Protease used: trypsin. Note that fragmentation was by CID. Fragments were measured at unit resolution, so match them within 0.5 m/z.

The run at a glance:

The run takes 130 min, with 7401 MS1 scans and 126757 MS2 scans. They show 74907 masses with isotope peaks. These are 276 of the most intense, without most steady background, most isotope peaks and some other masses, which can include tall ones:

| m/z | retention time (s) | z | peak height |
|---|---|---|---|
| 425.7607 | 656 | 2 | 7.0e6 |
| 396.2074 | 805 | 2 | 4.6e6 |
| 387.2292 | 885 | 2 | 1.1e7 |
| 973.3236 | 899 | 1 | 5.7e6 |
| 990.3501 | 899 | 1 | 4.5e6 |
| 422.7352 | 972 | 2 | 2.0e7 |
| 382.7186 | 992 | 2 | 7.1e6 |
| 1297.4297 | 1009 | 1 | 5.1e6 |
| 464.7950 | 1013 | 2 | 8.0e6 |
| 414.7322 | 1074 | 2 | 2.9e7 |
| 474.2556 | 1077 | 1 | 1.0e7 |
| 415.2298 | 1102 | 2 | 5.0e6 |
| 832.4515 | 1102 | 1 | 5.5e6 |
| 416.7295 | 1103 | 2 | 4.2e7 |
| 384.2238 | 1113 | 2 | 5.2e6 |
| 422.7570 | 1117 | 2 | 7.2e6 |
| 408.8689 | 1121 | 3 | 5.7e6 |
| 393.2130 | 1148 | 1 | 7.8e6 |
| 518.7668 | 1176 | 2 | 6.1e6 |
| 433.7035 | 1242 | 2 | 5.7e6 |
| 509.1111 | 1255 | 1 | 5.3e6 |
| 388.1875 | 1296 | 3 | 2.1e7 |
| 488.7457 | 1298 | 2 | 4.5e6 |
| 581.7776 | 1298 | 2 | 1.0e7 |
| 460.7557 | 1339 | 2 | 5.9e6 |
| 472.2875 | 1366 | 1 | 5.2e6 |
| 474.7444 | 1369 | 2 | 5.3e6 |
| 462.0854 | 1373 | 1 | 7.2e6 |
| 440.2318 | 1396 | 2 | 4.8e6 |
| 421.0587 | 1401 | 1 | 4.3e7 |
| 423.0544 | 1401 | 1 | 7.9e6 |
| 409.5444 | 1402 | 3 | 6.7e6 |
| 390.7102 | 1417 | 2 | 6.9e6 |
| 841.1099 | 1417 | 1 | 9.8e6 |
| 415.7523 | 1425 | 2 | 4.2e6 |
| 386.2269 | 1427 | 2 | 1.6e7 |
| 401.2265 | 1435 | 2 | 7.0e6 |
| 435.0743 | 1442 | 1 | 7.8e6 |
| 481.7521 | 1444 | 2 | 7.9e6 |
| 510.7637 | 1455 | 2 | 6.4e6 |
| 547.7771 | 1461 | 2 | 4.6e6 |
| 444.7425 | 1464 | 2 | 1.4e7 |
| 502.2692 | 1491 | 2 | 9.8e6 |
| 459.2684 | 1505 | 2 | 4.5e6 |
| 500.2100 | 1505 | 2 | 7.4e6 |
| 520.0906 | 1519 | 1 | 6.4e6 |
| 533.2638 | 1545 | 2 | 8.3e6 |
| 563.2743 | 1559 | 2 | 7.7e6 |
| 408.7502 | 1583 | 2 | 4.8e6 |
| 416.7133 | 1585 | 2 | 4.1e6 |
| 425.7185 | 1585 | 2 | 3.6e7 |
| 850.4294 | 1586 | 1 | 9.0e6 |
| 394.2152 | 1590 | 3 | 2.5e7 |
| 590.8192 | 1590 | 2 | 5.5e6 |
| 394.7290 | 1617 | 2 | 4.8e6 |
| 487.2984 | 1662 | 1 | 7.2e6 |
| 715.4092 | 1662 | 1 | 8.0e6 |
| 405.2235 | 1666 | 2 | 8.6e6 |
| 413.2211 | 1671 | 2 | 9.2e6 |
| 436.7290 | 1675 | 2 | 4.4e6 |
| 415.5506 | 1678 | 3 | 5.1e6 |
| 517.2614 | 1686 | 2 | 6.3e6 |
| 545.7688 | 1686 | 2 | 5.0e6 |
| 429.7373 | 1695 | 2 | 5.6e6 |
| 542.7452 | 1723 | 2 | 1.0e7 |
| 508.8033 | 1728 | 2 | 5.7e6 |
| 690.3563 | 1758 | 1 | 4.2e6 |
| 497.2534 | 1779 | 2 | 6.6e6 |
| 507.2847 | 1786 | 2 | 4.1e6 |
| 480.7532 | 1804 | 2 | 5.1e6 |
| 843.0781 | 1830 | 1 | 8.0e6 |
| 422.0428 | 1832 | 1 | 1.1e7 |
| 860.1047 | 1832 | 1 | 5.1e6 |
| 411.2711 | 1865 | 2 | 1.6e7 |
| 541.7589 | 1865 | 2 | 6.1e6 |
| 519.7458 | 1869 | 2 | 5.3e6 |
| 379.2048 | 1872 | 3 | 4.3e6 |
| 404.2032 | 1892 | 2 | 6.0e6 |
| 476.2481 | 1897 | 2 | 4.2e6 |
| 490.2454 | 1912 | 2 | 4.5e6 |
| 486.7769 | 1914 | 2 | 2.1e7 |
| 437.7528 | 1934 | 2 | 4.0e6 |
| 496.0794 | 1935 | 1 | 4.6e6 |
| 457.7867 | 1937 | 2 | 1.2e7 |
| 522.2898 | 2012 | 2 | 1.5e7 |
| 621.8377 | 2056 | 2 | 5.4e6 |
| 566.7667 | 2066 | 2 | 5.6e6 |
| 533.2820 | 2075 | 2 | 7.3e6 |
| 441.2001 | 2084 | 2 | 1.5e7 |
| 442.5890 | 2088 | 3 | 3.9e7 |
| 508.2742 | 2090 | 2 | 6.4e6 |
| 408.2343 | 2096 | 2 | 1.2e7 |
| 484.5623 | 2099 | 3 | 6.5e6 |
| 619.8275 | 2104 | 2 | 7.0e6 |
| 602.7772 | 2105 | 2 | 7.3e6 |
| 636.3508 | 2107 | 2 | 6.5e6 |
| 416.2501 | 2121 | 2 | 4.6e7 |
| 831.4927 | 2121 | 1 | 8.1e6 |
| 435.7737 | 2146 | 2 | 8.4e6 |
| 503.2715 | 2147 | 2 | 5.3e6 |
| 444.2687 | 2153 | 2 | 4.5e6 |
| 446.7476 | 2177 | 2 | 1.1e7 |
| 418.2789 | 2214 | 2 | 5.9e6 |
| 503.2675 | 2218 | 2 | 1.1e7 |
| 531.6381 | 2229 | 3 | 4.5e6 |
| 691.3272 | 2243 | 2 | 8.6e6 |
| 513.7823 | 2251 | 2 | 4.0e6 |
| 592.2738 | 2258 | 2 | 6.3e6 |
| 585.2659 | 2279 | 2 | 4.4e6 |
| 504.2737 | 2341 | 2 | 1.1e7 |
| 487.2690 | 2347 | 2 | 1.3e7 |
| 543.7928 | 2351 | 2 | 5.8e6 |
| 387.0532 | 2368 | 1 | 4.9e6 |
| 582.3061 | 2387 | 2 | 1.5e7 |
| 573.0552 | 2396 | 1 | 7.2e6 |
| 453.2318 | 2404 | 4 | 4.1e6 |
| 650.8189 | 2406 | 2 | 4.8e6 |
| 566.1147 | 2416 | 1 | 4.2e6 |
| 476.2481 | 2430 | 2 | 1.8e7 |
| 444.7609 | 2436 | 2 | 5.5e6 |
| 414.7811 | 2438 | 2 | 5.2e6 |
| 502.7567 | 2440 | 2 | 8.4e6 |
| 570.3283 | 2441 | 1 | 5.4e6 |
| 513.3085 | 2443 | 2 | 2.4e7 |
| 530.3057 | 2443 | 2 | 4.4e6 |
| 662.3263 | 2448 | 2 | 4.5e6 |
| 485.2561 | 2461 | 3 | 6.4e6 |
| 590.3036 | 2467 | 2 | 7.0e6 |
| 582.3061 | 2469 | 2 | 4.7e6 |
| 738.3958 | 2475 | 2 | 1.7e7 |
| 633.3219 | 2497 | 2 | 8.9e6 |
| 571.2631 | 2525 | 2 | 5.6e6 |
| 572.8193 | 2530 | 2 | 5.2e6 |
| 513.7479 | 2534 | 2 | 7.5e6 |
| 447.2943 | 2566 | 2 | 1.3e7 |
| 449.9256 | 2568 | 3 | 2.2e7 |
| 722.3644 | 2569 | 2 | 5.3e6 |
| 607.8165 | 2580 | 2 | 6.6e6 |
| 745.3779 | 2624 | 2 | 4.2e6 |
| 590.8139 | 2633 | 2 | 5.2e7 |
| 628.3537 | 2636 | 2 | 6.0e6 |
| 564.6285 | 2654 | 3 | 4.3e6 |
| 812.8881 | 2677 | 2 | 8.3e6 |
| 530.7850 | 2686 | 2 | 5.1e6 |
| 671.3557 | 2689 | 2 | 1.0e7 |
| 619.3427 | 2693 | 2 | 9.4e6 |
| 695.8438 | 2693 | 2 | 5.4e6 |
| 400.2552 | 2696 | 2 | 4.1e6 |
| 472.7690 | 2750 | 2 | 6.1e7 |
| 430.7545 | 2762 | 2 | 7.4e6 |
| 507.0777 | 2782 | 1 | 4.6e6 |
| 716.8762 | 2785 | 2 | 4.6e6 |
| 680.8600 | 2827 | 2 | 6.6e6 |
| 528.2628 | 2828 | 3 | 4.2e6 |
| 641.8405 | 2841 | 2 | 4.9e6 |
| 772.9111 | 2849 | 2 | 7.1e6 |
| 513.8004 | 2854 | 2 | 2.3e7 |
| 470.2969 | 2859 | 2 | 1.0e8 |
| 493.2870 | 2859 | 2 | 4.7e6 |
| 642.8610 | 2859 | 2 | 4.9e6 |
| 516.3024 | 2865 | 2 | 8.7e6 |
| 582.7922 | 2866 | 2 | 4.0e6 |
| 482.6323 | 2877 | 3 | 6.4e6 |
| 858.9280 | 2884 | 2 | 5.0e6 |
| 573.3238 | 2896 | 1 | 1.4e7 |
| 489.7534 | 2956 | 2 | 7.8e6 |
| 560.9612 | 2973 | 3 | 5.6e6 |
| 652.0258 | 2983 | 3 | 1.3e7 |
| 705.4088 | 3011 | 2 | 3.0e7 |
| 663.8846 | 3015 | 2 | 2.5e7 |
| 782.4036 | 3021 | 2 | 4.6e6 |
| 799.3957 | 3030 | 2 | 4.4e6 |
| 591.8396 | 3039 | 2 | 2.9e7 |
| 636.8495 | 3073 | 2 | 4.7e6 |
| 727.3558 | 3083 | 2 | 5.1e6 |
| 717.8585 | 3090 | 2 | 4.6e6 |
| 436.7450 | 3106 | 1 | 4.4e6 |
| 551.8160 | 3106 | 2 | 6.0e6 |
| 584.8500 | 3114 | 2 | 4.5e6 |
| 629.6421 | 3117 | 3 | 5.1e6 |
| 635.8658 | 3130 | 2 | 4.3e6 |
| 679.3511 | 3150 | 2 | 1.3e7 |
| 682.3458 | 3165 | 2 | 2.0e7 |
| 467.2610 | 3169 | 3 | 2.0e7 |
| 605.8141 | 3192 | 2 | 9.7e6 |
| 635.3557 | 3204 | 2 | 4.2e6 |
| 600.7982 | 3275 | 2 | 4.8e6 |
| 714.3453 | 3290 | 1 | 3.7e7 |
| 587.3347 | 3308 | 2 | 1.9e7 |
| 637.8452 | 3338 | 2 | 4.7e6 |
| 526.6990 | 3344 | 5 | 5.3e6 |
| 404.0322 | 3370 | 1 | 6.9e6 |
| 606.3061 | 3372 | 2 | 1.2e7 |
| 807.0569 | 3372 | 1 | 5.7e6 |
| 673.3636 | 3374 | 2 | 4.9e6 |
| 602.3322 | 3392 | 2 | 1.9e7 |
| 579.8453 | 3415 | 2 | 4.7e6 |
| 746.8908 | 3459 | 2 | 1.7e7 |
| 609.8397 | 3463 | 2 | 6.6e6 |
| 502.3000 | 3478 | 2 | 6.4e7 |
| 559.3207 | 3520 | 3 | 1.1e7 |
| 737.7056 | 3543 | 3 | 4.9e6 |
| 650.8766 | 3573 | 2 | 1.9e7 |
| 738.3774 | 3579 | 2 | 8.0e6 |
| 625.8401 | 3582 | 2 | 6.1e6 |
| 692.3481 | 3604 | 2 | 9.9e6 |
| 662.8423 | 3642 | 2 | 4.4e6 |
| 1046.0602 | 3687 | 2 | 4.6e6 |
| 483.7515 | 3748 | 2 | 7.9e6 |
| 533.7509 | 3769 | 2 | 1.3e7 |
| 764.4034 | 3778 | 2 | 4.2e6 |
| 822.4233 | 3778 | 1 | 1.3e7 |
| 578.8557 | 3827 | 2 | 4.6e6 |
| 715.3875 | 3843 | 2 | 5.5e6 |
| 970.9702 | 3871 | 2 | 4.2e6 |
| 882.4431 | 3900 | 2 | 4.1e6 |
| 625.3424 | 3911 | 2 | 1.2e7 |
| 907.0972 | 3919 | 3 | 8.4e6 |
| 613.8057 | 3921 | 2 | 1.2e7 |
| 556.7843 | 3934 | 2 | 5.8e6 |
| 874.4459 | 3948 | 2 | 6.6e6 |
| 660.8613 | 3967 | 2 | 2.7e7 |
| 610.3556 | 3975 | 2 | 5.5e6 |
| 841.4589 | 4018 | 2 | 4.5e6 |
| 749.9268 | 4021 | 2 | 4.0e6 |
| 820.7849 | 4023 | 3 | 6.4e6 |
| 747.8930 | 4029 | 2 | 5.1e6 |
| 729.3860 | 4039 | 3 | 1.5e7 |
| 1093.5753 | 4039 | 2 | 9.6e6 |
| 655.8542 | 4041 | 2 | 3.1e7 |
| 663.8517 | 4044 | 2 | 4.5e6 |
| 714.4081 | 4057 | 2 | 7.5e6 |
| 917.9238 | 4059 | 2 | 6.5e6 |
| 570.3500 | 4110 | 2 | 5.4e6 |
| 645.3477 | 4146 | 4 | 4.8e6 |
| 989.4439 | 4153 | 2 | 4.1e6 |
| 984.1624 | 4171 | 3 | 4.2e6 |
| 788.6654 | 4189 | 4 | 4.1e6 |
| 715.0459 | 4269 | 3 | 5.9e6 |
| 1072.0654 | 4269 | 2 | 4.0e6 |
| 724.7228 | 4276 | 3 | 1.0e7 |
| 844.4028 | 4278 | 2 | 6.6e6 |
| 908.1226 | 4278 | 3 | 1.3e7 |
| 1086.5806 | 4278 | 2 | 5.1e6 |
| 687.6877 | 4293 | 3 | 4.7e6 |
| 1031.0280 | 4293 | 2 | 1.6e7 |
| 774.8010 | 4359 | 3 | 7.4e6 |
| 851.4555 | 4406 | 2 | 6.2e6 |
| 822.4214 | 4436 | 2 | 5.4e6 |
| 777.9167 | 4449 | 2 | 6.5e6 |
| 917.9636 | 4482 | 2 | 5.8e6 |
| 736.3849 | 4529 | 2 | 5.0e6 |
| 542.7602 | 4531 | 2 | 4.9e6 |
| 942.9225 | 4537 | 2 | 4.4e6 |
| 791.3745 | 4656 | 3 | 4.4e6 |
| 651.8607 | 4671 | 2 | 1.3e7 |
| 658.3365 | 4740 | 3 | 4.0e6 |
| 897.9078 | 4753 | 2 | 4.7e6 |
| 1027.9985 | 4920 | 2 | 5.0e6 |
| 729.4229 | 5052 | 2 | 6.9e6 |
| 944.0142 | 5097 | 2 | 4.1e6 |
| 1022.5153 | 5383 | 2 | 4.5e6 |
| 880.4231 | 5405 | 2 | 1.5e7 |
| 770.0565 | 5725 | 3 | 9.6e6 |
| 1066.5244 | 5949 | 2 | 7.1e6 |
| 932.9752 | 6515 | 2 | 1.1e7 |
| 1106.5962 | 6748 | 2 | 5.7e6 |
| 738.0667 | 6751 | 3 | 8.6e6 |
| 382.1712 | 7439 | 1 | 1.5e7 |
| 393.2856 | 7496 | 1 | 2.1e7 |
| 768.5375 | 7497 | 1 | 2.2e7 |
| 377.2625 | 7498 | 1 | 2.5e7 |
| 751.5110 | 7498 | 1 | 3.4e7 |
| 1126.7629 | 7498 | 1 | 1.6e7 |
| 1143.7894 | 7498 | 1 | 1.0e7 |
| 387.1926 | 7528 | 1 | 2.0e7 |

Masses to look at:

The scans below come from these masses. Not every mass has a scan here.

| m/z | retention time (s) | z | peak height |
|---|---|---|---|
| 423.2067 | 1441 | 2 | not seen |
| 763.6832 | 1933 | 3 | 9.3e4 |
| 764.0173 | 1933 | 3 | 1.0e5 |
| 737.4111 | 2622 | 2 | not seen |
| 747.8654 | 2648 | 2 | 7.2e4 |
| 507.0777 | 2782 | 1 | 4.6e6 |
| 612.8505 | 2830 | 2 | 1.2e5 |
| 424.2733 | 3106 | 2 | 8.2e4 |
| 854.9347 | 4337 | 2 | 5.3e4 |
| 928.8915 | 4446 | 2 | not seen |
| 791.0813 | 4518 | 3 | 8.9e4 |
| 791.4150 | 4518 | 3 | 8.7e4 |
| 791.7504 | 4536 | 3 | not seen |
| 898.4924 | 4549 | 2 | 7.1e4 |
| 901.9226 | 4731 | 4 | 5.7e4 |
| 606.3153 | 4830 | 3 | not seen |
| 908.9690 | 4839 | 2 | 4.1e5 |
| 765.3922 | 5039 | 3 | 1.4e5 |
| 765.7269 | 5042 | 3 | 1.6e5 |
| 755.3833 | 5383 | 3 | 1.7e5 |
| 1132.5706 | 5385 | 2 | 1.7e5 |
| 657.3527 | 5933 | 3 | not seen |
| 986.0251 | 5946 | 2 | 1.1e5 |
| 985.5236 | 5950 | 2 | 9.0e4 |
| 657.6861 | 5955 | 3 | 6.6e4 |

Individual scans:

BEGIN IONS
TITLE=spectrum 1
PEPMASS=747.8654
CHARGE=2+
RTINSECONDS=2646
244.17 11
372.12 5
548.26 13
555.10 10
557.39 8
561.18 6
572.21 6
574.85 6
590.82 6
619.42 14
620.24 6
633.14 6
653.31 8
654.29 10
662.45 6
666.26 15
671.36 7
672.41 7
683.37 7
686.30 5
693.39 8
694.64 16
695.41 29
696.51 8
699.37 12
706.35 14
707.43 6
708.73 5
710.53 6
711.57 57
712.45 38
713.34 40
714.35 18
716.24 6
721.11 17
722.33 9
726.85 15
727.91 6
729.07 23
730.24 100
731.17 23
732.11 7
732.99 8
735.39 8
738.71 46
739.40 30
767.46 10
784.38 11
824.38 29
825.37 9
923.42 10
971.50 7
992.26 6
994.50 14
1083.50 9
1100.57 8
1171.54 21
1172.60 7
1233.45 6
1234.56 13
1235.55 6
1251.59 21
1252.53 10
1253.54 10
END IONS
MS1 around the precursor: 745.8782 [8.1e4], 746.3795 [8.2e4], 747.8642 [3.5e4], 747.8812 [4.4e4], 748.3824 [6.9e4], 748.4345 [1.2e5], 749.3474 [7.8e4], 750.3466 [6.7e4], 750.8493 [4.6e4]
Peak identities: 244.17 [y2], 557.39 [y5], 971.50 [y9], 1100.57 [y10], 1171.54 [y11], 666.26 [y12 2+], 1251.59 [b11], 1083.50 [y10-NH3], 1233.45 [b11-H2O], 1234.56 [b11-NH3], 738.71 [precursor-H2O 2+], 1172.60 [y11 isotope], 1235.55 [b11-NH3 isotope], 1252.53 [b11 isotope]
Peptide matches: {"YC(cam)AENQTASLIPK": 0.99}

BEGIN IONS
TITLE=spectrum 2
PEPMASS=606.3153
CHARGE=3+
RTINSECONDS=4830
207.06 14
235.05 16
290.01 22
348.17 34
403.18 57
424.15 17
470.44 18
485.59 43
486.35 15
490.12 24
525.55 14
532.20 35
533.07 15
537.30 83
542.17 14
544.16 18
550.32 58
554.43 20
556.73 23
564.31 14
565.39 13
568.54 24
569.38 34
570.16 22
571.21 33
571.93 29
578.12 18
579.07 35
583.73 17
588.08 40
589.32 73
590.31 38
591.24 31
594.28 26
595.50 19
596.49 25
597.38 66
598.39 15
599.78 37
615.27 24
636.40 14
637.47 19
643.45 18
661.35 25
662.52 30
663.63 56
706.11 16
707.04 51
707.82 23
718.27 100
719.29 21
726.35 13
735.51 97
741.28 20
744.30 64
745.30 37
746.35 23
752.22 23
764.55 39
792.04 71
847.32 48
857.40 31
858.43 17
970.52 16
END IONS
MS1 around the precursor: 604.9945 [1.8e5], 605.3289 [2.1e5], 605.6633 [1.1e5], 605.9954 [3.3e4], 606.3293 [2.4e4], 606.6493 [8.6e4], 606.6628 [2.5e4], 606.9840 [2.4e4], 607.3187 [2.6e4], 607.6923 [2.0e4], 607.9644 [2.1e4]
Peak identities: 290.01 [y2], 403.18 [y3], 532.20 [y4], 661.35 [y5], 718.27 [y6], 847.32 [y7], 424.15 [y7 2+], 537.30 [y9 2+], 637.47 [y11 2+], 735.51 [y13 2+], 792.04 [y14 2+], 235.05 [b2], 348.17 [b3], 544.16 [b5], 615.27 [b6], 744.30 [b7], 857.40 [b8], 970.52 [b9], 485.59 [b9 2+], 550.32 [b10 2+], 579.07 [b11 2+], 643.45 [b12 2+], 764.55 [b14 2+], 207.06 [a2], 726.35 [b7-H2O or y13-H2O 2+], 533.07 [y4 isotope], 719.29 [y6 isotope], 745.30 [b7 isotope], 858.43 [b8 isotope]
Peptide matches: {"AYLPVAELLEGEEIDR": 0.99}

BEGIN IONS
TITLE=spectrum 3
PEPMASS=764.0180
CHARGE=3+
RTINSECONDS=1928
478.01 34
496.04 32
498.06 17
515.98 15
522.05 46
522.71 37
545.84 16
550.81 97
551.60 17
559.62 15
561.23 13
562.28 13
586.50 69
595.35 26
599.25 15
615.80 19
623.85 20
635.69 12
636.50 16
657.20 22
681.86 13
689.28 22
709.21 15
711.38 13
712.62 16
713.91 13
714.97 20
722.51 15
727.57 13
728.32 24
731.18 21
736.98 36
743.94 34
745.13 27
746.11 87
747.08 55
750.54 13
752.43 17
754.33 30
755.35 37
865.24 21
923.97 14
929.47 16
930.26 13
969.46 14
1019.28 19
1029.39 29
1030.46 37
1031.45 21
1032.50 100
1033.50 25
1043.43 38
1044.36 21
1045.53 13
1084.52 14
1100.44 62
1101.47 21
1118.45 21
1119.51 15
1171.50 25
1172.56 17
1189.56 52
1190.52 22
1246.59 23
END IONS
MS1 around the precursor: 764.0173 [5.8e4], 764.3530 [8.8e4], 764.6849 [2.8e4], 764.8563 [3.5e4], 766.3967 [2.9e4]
Peak identities: 561.23 [y4], 689.28 [y5], 1043.43 [y8], 1100.44 [y9], 1171.50 [y10], 586.50 [y10 2+], 635.69 [y11 2+], 923.97 [y16 2+], 1118.45 [b10], 1189.56 [b11], 595.35 [b11 2+], 1246.59 [b12], 623.85 [b12 2+], 736.98 [b14 2+], 929.47 [b17 2+], 550.81 [y9 2+ or b10-H2O 2+], 1044.36 [y8 isotope], 1101.47 [y9 isotope], 1119.51 [b10 isotope], 1172.56 [y10 isotope], 1190.52 [b11 isotope]
Peptide matches: {"AKDQQDEGFVAGPEQQEQER picked at isotope +1": 0.99}

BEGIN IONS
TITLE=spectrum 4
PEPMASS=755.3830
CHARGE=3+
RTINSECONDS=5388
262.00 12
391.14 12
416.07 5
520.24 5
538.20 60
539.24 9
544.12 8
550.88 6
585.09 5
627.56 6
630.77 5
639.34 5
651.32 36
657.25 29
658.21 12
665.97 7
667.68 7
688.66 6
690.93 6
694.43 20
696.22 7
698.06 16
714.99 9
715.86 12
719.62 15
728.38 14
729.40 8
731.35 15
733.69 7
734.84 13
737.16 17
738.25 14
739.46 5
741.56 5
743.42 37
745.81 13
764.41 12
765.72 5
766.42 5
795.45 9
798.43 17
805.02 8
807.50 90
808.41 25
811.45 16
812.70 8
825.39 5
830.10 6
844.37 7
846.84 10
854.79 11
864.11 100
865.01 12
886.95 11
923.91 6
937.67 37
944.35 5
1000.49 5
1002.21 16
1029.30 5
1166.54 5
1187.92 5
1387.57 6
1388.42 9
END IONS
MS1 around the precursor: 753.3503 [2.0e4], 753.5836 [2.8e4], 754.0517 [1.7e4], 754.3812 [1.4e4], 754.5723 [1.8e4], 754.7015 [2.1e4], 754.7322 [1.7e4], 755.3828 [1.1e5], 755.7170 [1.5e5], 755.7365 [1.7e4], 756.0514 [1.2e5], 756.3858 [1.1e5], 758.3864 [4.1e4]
Peak identities: 262.00 [y2], 391.14 [y3], 538.20 [y4], 651.32 [y5], 764.41 [y6], 416.07 [b4], 544.12 [b5], 657.25 [b6], 825.39 [b8], 550.88 [b10 2+], 1387.57 [b13], 694.43 [b13 2+], 807.50 [b15 2+], 864.11 [b16 2+], 937.67 [b17 2+], 1002.21 [b18 2+], 520.24 [y4-H2O], 795.45 [y14-H2O 2+], 639.34 [b6-H2O], 798.43 [b15-H2O 2+], 854.79 [b16-H2O 2+], 539.24 [y4 isotope], 658.21 [b6 isotope]
Peptide matches: {"NPFGQIPAFQDGDLLLFESR": 0.98}

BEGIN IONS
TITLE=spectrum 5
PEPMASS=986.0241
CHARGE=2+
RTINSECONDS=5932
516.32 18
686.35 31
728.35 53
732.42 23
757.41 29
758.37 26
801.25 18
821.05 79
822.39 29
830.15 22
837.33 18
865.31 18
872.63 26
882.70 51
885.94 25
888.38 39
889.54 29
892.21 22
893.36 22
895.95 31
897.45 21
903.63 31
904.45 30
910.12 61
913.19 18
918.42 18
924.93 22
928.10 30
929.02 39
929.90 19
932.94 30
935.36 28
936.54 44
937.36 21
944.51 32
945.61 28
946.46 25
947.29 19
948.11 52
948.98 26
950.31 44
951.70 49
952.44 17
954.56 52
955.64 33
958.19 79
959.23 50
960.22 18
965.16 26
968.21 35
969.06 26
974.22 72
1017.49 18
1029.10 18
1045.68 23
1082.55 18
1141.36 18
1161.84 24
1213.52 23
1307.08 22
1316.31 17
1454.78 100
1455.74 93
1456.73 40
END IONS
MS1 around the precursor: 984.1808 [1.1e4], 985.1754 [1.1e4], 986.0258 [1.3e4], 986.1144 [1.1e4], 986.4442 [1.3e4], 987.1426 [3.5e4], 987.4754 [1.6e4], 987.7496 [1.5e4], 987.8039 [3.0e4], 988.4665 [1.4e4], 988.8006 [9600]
Peak identities: 686.35 [y6], 757.41 [y7], 888.38 [y8], 1454.78 [y13], 821.05 [y14 2+], 728.35 [b6], 954.56 [b8], 1082.55 [b9], 1213.52 [b10], 516.32 [y4 or b4], 955.64 [b8 isotope], 1455.74 [y13 isotope]
Peptide matches: {"VTEWPDLLQMAAVDLIR picked at isotope +1": 0.99}

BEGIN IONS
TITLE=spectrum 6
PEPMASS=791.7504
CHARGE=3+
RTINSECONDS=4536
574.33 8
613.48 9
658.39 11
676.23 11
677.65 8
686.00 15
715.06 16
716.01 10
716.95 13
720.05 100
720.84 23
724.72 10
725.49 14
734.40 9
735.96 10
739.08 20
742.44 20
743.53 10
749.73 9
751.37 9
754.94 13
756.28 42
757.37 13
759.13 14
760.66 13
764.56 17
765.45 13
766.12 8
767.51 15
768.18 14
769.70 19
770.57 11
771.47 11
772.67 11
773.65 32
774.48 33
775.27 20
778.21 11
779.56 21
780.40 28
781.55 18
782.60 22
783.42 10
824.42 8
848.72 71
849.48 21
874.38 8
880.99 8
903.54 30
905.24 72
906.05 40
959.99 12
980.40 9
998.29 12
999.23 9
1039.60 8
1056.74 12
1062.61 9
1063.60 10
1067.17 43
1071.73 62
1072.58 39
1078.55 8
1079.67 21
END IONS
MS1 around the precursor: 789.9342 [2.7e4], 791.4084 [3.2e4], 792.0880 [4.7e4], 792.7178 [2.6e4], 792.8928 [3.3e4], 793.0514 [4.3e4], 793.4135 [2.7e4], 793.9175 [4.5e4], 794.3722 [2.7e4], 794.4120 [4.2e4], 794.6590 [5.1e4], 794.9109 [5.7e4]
Peak identities: 848.72 [y16 2+], 905.24 [y17 2+], 998.29 [y19 2+], 1071.73 [y20 2+], 676.23 [b6], 1056.74 [b20 2+]
Peptide matches: {"TQM(ox)SVLPEPNATIGALTHSFIK picked at isotope +2": 0.15, "TQM(ox)SVLPEPNATIGALTHSFLK picked at isotope +2": 0.15}
Mass alone cannot separate the I and L versions.

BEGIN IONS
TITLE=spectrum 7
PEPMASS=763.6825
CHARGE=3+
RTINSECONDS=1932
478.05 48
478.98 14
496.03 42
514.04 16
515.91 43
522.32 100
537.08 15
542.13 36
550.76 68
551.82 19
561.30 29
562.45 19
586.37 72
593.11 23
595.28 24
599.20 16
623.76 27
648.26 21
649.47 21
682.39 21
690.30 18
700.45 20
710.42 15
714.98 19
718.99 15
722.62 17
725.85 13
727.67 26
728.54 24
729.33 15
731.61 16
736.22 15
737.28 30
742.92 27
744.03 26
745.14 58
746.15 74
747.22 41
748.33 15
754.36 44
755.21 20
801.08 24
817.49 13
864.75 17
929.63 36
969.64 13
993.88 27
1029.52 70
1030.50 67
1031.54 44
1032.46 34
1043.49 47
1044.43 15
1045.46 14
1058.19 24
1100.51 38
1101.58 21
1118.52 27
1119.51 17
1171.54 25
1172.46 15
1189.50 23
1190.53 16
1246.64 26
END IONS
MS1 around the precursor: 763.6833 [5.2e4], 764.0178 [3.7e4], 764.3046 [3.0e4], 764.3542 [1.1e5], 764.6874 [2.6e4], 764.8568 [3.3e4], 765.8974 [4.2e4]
Peak identities: 561.30 [y4], 817.49 [y6], 1043.49 [y8], 522.32 [y8 2+], 1100.51 [y9], 1171.54 [y10], 586.37 [y10 2+], 1118.52 [b10], 1189.50 [b11], 595.28 [b11 2+], 1246.64 [b12], 623.76 [b12 2+], 801.08 [b15 2+], 929.63 [b17 2+], 1058.19 [b19 2+], 550.76 [y9 2+ or b10-H2O 2+], 1044.43 [y8 isotope], 1101.58 [y9 isotope], 1119.51 [b10 isotope], 1172.46 [y10 isotope], 1190.53 [b11 isotope]
Peptide matches: {"AKDQQDEGFVAGPEQQEQER": 0.99}

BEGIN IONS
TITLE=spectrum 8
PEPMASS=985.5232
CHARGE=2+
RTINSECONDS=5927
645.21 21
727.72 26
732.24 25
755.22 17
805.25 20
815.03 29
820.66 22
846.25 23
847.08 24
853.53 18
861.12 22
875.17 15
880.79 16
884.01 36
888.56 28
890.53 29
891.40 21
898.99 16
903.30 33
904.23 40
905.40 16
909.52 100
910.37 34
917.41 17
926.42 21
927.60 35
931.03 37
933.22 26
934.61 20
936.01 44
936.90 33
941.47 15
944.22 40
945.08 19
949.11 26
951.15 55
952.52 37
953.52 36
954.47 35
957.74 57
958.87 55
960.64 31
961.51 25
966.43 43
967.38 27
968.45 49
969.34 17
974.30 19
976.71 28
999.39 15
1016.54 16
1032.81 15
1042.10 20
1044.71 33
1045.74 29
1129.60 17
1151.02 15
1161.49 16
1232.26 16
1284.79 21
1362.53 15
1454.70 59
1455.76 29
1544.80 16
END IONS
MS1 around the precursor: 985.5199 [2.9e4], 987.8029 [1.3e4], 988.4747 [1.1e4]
Peak identities: 888.56 [y8], 1016.54 [y9], 1129.60 [y10], 936.01 [y16 2+], 1284.79 [b11], 1454.70 [y13 or b13], 976.71 [precursor-H2O 2+]
Peptide matches: {"VTEWPDLLQMAAVDLIR": 0.99}

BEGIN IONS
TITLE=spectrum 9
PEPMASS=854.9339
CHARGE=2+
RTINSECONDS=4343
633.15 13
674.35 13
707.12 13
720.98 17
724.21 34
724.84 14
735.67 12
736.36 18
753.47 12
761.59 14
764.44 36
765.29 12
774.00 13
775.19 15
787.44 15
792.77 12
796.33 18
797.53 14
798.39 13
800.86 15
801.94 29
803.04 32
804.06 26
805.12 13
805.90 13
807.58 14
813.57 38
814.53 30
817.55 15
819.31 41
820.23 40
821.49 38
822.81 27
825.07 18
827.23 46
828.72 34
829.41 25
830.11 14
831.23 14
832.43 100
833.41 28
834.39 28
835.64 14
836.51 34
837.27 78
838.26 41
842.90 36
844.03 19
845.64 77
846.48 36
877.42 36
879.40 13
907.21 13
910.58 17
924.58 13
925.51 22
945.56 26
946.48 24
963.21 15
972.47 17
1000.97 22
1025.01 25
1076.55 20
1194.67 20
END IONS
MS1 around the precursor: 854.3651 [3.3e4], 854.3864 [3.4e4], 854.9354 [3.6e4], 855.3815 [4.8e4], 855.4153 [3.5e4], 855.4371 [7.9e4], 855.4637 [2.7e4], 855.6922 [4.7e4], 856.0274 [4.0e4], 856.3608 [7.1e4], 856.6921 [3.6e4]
Peak identities: 832.43 [y7], 945.56 [y8], 1076.55 [y9], 633.15 [b5], 764.44 [b6], 877.42 [b7], 736.36 [a6], 845.64 [precursor-H2O 2+], 765.29 [b6 isotope], 833.41 [y7 isotope]
Peptide matches: {"VIEYQMLPC(cam)LDLSK": 0.90}

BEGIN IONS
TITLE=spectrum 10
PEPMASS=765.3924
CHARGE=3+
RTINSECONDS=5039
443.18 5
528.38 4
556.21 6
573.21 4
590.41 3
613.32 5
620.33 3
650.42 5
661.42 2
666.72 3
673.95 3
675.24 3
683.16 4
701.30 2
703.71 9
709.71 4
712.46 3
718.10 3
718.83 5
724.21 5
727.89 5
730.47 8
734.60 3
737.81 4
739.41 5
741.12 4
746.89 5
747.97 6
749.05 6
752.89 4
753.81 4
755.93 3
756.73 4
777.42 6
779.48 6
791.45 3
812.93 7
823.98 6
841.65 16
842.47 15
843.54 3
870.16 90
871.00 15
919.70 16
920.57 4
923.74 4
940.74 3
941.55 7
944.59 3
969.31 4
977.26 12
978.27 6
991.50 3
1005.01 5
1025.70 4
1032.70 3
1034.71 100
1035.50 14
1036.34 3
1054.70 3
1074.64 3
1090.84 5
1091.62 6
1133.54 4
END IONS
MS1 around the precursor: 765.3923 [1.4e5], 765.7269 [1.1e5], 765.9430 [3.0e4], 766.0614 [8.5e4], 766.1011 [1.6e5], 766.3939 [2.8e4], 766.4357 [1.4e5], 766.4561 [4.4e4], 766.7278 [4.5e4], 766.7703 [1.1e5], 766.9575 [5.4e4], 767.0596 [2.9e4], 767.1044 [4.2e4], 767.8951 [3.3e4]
Peak identities: 991.50 [y9], 703.71 [y14 2+], 841.65 [y17 2+], 870.16 [y18 2+], 919.70 [y19 2+], 977.26 [y20 2+], 1034.71 [y21 2+], 556.21 [b5], 613.32 [b6], 1133.54 [b12]
Peptide matches: {"ILDDVGGAFGMGAVGGSVFHFLK": 0.99}

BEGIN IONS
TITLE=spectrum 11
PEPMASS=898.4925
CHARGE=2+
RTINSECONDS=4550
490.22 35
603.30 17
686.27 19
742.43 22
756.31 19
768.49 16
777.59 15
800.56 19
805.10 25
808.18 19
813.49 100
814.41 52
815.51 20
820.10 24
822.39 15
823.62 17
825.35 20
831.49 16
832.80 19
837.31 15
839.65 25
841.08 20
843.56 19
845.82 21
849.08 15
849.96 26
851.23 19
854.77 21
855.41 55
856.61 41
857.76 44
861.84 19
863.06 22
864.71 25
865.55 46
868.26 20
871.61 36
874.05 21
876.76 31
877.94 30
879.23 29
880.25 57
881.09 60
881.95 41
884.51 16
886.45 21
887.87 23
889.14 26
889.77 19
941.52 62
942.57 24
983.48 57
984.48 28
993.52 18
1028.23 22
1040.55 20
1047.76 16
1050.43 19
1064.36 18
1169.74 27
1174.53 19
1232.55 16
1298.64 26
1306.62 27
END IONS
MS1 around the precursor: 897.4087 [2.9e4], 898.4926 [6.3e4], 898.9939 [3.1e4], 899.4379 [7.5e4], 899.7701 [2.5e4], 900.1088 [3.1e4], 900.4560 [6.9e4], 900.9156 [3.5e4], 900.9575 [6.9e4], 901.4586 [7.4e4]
Peak identities: 490.22 [y4], 603.30 [y5], 813.49 [y7], 941.52 [y8], 1040.55 [y9], 1169.74 [y10], 1298.64 [y11], 777.59 [y14 2+], 756.31 [b7], 855.41 [b8], 983.48 [b9], 1306.62 [b12], 837.31 [b8-H2O], 814.41 [y7 isotope], 942.57 [y8 isotope], 984.48 [b9 isotope]
Peptide matches: {"IEALAEEVQPLLSEVR": 0.99}

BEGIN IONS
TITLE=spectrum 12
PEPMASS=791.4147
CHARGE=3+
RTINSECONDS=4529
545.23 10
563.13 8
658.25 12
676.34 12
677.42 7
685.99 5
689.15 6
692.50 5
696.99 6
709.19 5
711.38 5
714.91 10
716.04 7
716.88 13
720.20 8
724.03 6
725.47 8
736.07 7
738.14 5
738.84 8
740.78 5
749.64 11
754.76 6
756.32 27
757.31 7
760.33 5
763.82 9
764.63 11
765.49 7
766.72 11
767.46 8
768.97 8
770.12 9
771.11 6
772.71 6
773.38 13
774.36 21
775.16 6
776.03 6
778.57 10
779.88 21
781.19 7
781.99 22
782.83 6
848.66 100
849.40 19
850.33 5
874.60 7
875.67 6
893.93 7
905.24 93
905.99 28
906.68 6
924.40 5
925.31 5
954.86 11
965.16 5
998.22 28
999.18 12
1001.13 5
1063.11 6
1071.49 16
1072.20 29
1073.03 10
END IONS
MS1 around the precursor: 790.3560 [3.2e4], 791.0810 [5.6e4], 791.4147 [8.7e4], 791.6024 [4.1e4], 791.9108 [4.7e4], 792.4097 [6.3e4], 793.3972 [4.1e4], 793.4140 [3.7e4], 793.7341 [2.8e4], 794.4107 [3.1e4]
Peak identities: 848.66 [y16 2+], 905.24 [y17 2+], 954.86 [y18 2+], 998.22 [y19 2+], 1071.49 [y20 2+], 714.91 [y20 3+], 563.13 [b5], 676.34 [b6], 773.38 [b7], 763.82 [b15 2+], 545.23 [b5-H2O], 658.25 [b6-H2O], 756.32 [b7-NH3], 757.31 [b7-NH3 isotope]
Peptide matches: {"TQM(ox)SVLPEPNATIGALTHSFIK picked at isotope +1": 0.40, "TQM(ox)SVLPEPNATIGALTHSFLK picked at isotope +1": 0.40}
Mass alone cannot separate the I and L versions.

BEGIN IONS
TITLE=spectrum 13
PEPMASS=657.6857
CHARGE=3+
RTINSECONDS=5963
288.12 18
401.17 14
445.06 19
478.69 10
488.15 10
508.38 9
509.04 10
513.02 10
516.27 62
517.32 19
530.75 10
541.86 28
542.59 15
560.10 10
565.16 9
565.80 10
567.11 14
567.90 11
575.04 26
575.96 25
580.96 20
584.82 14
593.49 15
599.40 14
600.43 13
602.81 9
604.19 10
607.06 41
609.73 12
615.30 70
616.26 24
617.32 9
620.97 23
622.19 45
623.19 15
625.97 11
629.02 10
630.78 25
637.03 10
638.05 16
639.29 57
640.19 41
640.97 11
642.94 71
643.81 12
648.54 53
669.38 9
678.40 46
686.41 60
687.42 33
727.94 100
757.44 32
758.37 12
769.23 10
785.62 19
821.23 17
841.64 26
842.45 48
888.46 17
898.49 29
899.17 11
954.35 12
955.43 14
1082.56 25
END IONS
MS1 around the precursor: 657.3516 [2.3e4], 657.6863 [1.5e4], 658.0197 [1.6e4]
Peak identities: 288.12 [y2], 401.17 [y3], 615.30 [y5], 686.41 [y6], 757.44 [y7], 888.46 [y8], 445.06 [y8 2+], 509.04 [y9 2+], 565.80 [y10 2+], 622.19 [y11 2+], 821.23 [y14 2+], 1082.56 [b9], 541.86 [b9 2+], 607.06 [b10 2+], 642.94 [b11 2+], 678.40 [b12 2+], 785.62 [b14 2+], 898.49 [b16 2+], 516.27 [y4 or b4], 669.38 [y6-NH3 or b12-H2O 2+], 727.94 [y13 2+ or b13 2+], 616.26 [y5 isotope], 687.42 [y6 isotope], 758.37 [y7 isotope]
Peptide matches: {"VTEWPDLLQMAAVDLIR picked at isotope +1": 0.99}

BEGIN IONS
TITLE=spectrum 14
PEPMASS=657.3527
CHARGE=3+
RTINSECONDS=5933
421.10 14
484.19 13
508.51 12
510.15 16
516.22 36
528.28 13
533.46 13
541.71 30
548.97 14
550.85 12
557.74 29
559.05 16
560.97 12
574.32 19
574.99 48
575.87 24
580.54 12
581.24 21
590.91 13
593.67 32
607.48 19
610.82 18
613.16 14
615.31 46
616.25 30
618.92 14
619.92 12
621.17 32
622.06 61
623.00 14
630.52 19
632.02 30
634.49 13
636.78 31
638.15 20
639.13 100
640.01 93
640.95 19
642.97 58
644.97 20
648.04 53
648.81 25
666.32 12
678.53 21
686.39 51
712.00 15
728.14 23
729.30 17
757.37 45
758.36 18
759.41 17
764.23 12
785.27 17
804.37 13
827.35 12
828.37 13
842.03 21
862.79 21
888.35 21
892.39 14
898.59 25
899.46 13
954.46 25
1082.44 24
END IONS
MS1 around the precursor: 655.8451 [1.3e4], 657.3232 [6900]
Peak identities: 615.31 [y5], 686.39 [y6], 757.37 [y7], 888.35 [y8], 622.06 [y11 2+], 613.16 [b5], 954.46 [b8], 1082.44 [b9], 541.71 [b9 2+], 607.48 [b10 2+], 642.97 [b11 2+], 678.53 [b12 2+], 785.27 [b14 2+], 842.03 [b15 2+], 898.59 [b16 2+], 516.22 [y4 or b4], 758.36 [y7 isotope]
Peptide matches: {"VTEWPDLLQMAAVDLIR": 0.99}

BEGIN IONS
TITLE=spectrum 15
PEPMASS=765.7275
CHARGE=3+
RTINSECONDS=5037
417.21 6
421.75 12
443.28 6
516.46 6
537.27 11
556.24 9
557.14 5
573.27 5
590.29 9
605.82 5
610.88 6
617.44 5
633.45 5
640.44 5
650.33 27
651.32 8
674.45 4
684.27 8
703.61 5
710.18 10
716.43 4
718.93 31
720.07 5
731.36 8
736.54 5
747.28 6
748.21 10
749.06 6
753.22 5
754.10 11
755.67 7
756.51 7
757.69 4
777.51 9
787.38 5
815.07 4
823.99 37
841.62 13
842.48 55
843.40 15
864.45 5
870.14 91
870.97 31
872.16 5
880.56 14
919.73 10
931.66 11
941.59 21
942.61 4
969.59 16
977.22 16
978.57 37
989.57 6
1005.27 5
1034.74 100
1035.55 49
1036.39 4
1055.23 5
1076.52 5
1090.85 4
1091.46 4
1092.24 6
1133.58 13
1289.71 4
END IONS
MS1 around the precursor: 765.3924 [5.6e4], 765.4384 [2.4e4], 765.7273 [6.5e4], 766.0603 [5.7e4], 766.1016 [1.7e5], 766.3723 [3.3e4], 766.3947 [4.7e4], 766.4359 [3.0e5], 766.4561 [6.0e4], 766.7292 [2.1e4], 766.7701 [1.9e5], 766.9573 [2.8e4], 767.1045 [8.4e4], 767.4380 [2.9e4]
Peak identities: 777.51 [y15 2+], 841.62 [y17 2+], 870.14 [y18 2+], 919.73 [y19 2+], 977.22 [y20 2+], 1034.74 [y21 2+], 556.24 [b5], 1076.52 [b11], 1133.58 [b12], 674.45 [y5-NH3]
Peptide matches: {"ILDDVGGAFGMGAVGGSVFHFLK picked at isotope +1": 0.90}

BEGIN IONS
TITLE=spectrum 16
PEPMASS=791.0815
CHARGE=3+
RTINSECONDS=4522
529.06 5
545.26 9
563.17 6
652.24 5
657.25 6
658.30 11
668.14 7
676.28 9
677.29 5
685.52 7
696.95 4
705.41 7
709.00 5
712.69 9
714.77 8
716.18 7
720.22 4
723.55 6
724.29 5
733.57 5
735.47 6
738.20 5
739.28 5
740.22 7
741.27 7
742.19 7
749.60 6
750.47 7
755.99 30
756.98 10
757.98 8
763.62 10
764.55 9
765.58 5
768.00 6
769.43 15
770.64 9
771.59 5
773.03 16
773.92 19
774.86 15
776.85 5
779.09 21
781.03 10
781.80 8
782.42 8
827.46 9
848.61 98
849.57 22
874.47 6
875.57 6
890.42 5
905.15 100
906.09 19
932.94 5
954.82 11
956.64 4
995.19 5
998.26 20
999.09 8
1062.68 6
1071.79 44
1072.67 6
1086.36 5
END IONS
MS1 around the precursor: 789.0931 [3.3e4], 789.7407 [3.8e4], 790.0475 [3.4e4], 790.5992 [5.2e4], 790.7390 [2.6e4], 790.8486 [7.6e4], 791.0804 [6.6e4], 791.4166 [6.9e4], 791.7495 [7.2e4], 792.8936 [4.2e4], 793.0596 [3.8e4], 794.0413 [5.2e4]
Peak identities: 735.47 [y14 2+], 848.61 [y16 2+], 905.15 [y17 2+], 954.82 [y18 2+], 998.26 [y19 2+], 1071.79 [y20 2+], 563.17 [b5], 676.28 [b6], 827.46 [y7-H2O], 545.26 [b5-H2O], 658.30 [b6-H2O], 677.29 [b6 isotope]
Peptide matches: {"TQM(ox)SVLPEPNATIGALTHSFIK": 0.60, "TQM(ox)SVLPEPNATIGALTHSFLK": 0.30}
Mass alone cannot separate the I and L versions.

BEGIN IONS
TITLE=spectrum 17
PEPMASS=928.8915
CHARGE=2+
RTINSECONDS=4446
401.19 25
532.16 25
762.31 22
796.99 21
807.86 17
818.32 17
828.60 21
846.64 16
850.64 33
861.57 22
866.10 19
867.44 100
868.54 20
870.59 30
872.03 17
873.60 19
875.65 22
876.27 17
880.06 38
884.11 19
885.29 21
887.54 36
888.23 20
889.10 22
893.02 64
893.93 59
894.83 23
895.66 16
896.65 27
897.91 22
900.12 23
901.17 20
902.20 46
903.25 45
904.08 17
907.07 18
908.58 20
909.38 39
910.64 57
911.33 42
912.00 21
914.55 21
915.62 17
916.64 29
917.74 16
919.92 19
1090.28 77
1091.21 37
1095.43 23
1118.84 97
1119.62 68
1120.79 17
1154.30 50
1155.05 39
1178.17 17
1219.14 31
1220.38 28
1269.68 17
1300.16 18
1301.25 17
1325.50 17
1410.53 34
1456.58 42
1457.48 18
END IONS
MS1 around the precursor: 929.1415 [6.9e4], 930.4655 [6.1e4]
Peak identities: 401.19 [y3], 532.16 [y4], 1095.43 [y9], 1410.53 [y11], 762.31 [b6], 1325.50 [b11], 1456.58 [b12], 919.92 [precursor-H2O 2+], 1457.48 [b12 isotope]
Peptide matches: {"DPAYWESAEEFMPER": 0.90}

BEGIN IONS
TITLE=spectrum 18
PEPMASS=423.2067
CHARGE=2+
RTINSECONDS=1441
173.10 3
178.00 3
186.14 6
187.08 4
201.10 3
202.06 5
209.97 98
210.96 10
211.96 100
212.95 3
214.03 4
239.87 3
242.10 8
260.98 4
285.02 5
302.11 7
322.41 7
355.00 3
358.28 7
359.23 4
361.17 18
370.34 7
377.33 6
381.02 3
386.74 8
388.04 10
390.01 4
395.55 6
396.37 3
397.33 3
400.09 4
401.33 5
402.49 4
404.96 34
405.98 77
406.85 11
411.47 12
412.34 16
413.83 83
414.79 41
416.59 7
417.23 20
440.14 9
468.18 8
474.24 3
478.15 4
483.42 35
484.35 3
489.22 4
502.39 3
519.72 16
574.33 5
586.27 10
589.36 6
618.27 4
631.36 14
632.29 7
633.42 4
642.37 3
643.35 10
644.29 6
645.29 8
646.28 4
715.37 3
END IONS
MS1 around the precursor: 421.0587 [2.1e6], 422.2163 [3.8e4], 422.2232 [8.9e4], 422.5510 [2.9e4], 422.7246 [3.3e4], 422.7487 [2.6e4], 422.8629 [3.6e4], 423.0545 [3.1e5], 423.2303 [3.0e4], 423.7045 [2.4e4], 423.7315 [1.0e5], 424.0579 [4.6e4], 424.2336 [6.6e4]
Peak identities: -
Peptide matches: no reliable match

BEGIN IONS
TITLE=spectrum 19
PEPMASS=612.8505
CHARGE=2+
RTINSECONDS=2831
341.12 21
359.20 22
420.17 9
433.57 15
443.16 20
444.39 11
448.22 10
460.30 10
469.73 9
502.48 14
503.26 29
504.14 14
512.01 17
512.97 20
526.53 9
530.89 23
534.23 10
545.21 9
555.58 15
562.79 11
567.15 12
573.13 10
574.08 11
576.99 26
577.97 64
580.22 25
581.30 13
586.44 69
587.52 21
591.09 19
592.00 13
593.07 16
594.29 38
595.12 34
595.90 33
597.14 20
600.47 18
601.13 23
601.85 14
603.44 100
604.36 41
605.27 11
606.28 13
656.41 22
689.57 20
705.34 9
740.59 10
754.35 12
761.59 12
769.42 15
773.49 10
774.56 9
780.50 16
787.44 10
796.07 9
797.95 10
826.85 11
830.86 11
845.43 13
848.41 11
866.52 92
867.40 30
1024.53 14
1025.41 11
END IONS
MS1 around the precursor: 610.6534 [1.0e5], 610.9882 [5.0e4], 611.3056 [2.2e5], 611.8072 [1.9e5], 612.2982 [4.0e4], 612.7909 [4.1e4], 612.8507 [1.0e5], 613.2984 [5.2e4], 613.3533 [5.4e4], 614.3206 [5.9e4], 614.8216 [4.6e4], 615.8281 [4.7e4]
Peak identities: 769.42 [y7], 866.52 [y8], 1024.53 [y10], 512.97 [y10 2+], 341.12 [b4-H2O or y3-H2O], 359.20 [y3 or b4], 848.41 [b9-H2O or y8-H2O], 603.44 [precursor-H2O 2+], 867.40 [y8 isotope], 1025.41 [y10 isotope]
Peptide matches: {"SLSAPSPILPSR": 0.60}

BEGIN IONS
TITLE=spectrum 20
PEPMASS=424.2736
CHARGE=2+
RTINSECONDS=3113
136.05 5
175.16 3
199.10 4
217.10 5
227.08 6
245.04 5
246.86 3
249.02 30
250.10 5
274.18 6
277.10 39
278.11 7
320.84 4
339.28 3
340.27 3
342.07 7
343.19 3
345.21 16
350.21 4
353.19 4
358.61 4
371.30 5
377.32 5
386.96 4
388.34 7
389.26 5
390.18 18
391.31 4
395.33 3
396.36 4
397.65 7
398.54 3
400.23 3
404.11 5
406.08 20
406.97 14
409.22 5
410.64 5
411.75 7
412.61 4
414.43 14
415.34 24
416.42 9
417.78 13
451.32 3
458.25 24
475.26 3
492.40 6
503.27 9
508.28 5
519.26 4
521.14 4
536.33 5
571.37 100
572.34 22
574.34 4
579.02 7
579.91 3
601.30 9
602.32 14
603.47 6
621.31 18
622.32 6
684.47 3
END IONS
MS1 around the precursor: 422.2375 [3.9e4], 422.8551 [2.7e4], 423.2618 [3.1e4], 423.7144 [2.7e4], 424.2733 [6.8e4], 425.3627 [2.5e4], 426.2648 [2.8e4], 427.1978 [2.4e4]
Peak identities: 175.16 [y1], 274.18 [y2], 345.21 [y3], 458.25 [y4], 571.37 [y5], 684.47 [y6], 277.10 [b2], 390.18 [b3], 503.27 [b4], 574.34 [b5], 249.02 [a2], 415.34 [precursor-H2O 2+], 391.31 [b3 isotope], 572.34 [y5 isotope]
Peptide matches: {"YLLLAVR": 0.98}

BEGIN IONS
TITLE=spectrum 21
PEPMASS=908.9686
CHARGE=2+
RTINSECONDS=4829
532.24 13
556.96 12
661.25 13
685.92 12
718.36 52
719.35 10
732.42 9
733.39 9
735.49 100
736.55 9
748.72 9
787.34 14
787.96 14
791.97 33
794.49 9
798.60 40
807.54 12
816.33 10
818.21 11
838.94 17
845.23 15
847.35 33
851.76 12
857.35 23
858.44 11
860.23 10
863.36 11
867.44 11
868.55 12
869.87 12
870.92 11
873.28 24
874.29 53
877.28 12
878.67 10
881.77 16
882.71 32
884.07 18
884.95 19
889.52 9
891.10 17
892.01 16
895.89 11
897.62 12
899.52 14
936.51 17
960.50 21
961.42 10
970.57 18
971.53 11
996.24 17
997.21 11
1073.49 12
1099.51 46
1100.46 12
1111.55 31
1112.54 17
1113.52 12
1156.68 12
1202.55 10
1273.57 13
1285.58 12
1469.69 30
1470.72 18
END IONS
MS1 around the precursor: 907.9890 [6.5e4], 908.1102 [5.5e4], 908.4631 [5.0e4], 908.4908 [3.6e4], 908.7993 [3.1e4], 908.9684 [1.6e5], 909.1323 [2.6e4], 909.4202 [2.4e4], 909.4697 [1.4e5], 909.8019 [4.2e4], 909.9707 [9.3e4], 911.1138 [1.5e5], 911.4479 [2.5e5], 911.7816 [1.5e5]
Same neutral mass as scan 2, at another charge and at about the same time. Recurring here: scan 2's b9, y4, y5, y6, y7, y13 2+ and y14 2+.
Peak identities: 532.24 [y4], 661.25 [y5], 718.36 [y6], 847.35 [y7], 960.50 [y8], 1073.49 [y9], 1202.55 [y10], 1273.57 [y11], 1469.69 [y13], 735.49 [y13 2+], 791.97 [y14 2+], 970.57 [b9], 1099.51 [b10], 1156.68 [b11], 1285.58 [b12], 719.35 [y6 isotope], 961.42 [y8 isotope], 971.53 [b9 isotope], 1100.46 [b10 isotope], 1470.72 [y13 isotope]
Peptide matches: {"AYLPVAELLEGEEIDR": 0.99}

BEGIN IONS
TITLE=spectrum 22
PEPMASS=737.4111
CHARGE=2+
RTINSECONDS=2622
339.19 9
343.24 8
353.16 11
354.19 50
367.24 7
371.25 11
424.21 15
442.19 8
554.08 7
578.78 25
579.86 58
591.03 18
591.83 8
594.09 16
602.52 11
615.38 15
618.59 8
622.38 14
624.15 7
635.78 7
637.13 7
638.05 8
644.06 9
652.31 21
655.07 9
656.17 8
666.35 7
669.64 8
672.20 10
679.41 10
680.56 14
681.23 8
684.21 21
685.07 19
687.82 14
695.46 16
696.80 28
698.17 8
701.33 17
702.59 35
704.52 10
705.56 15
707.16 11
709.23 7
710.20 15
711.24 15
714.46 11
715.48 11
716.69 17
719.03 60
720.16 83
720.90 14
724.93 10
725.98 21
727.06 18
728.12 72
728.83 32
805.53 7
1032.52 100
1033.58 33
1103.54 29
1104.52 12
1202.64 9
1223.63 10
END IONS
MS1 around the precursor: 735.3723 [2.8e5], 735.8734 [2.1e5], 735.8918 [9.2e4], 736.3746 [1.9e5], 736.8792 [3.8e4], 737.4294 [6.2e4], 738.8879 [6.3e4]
Peak identities: 618.59 [y6], 1032.52 [y10], 1103.54 [y11], 1202.64 [y12], 652.31 [y13 2+], 687.82 [y14 2+], 371.25 [b4], 442.19 [b5], 701.33 [y7-H2O], 353.16 [b4-H2O], 424.21 [b5-H2O], 622.38 [b7-H2O], 343.24 [a4], 728.12 [precursor-H2O 2+], 1033.58 [y10 isotope], 1104.52 [y11 isotope]
Peptide matches: {"VATVAPTDTVLTASK": 0.99}

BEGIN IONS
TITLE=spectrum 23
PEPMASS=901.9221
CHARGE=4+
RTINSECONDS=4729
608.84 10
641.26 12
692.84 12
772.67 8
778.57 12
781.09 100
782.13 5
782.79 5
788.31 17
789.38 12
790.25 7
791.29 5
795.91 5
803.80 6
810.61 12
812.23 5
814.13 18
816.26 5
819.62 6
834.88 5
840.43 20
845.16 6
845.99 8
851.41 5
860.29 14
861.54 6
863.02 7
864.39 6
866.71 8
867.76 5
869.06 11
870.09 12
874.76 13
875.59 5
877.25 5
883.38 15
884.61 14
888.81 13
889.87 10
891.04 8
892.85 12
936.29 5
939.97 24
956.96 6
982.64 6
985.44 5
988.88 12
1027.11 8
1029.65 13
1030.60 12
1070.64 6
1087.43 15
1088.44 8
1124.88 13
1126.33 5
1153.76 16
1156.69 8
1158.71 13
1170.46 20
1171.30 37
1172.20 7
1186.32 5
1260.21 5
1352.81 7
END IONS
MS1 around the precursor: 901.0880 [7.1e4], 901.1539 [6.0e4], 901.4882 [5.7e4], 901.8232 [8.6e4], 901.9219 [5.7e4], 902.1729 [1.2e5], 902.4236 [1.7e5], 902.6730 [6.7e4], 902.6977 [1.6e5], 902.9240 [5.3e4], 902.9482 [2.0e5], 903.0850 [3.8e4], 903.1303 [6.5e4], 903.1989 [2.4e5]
Peak identities: 641.26 [y5], 788.31 [y6], 1087.43 [y8], 608.84 [b11 2+], 692.84 [b13 2+], 864.39 [b16 2+], 892.85 [b17 2+], 1352.81 [b25 2+], 1153.76 [b31 3+], 883.38 [y7-H2O], 1158.71 [b22 2+ or y9], 1088.44 [y8 isotope]
Peptide matches: {"IHDLIGTHTDIPAPDMGTNSQTMAWIFDEYSK": 0.99}

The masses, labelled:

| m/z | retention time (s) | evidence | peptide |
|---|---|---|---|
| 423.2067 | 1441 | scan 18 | unlabelled |
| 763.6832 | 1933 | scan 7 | AKDQQDEGFVAGPEQQEQER |
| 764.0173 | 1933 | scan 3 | AKDQQDEGFVAGPEQQEQER picked at isotope +1 |
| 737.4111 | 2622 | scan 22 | VATVAPTDTVLTASK |
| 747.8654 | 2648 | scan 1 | YC(cam)AENQTASLIPK |
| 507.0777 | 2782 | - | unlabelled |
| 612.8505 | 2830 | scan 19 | SLSAPSPILPSR (uncertain) |
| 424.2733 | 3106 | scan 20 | YLLLAVR |
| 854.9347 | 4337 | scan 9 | VIEYQMLPC(cam)LDLSK |
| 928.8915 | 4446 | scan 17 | DPAYWESAEEFMPER |
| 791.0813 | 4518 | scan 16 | TQM(ox)SVLPEPNATIGALTHSFIK (I or L uncertain) |
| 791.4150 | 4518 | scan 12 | TQM(ox)SVLPEPNATIGALTHSFIK picked at isotope +1 (I or L uncertain) |
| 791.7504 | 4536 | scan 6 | TQM(ox)SVLPEPNATIGALTHSFIK picked at isotope +2 (only a guess) |
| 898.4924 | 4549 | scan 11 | IEALAEEVQPLLSEVR |
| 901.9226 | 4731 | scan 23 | IHDLIGTHTDIPAPDMGTNSQTMAWIFDEYSK |
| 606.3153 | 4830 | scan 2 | AYLPVAELLEGEEIDR |
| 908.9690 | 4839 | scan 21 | AYLPVAELLEGEEIDR |
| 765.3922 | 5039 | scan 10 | ILDDVGGAFGMGAVGGSVFHFLK |
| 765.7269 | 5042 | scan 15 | ILDDVGGAFGMGAVGGSVFHFLK picked at isotope +1 |
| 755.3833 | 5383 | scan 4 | NPFGQIPAFQDGDLLLFESR |
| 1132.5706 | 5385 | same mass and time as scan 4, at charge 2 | NPFGQIPAFQDGDLLLFESR |
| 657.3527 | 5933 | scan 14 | VTEWPDLLQMAAVDLIR |
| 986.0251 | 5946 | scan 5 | VTEWPDLLQMAAVDLIR picked at isotope +1 |
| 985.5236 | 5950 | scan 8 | VTEWPDLLQMAAVDLIR |
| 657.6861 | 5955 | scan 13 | VTEWPDLLQMAAVDLIR picked at isotope +1 |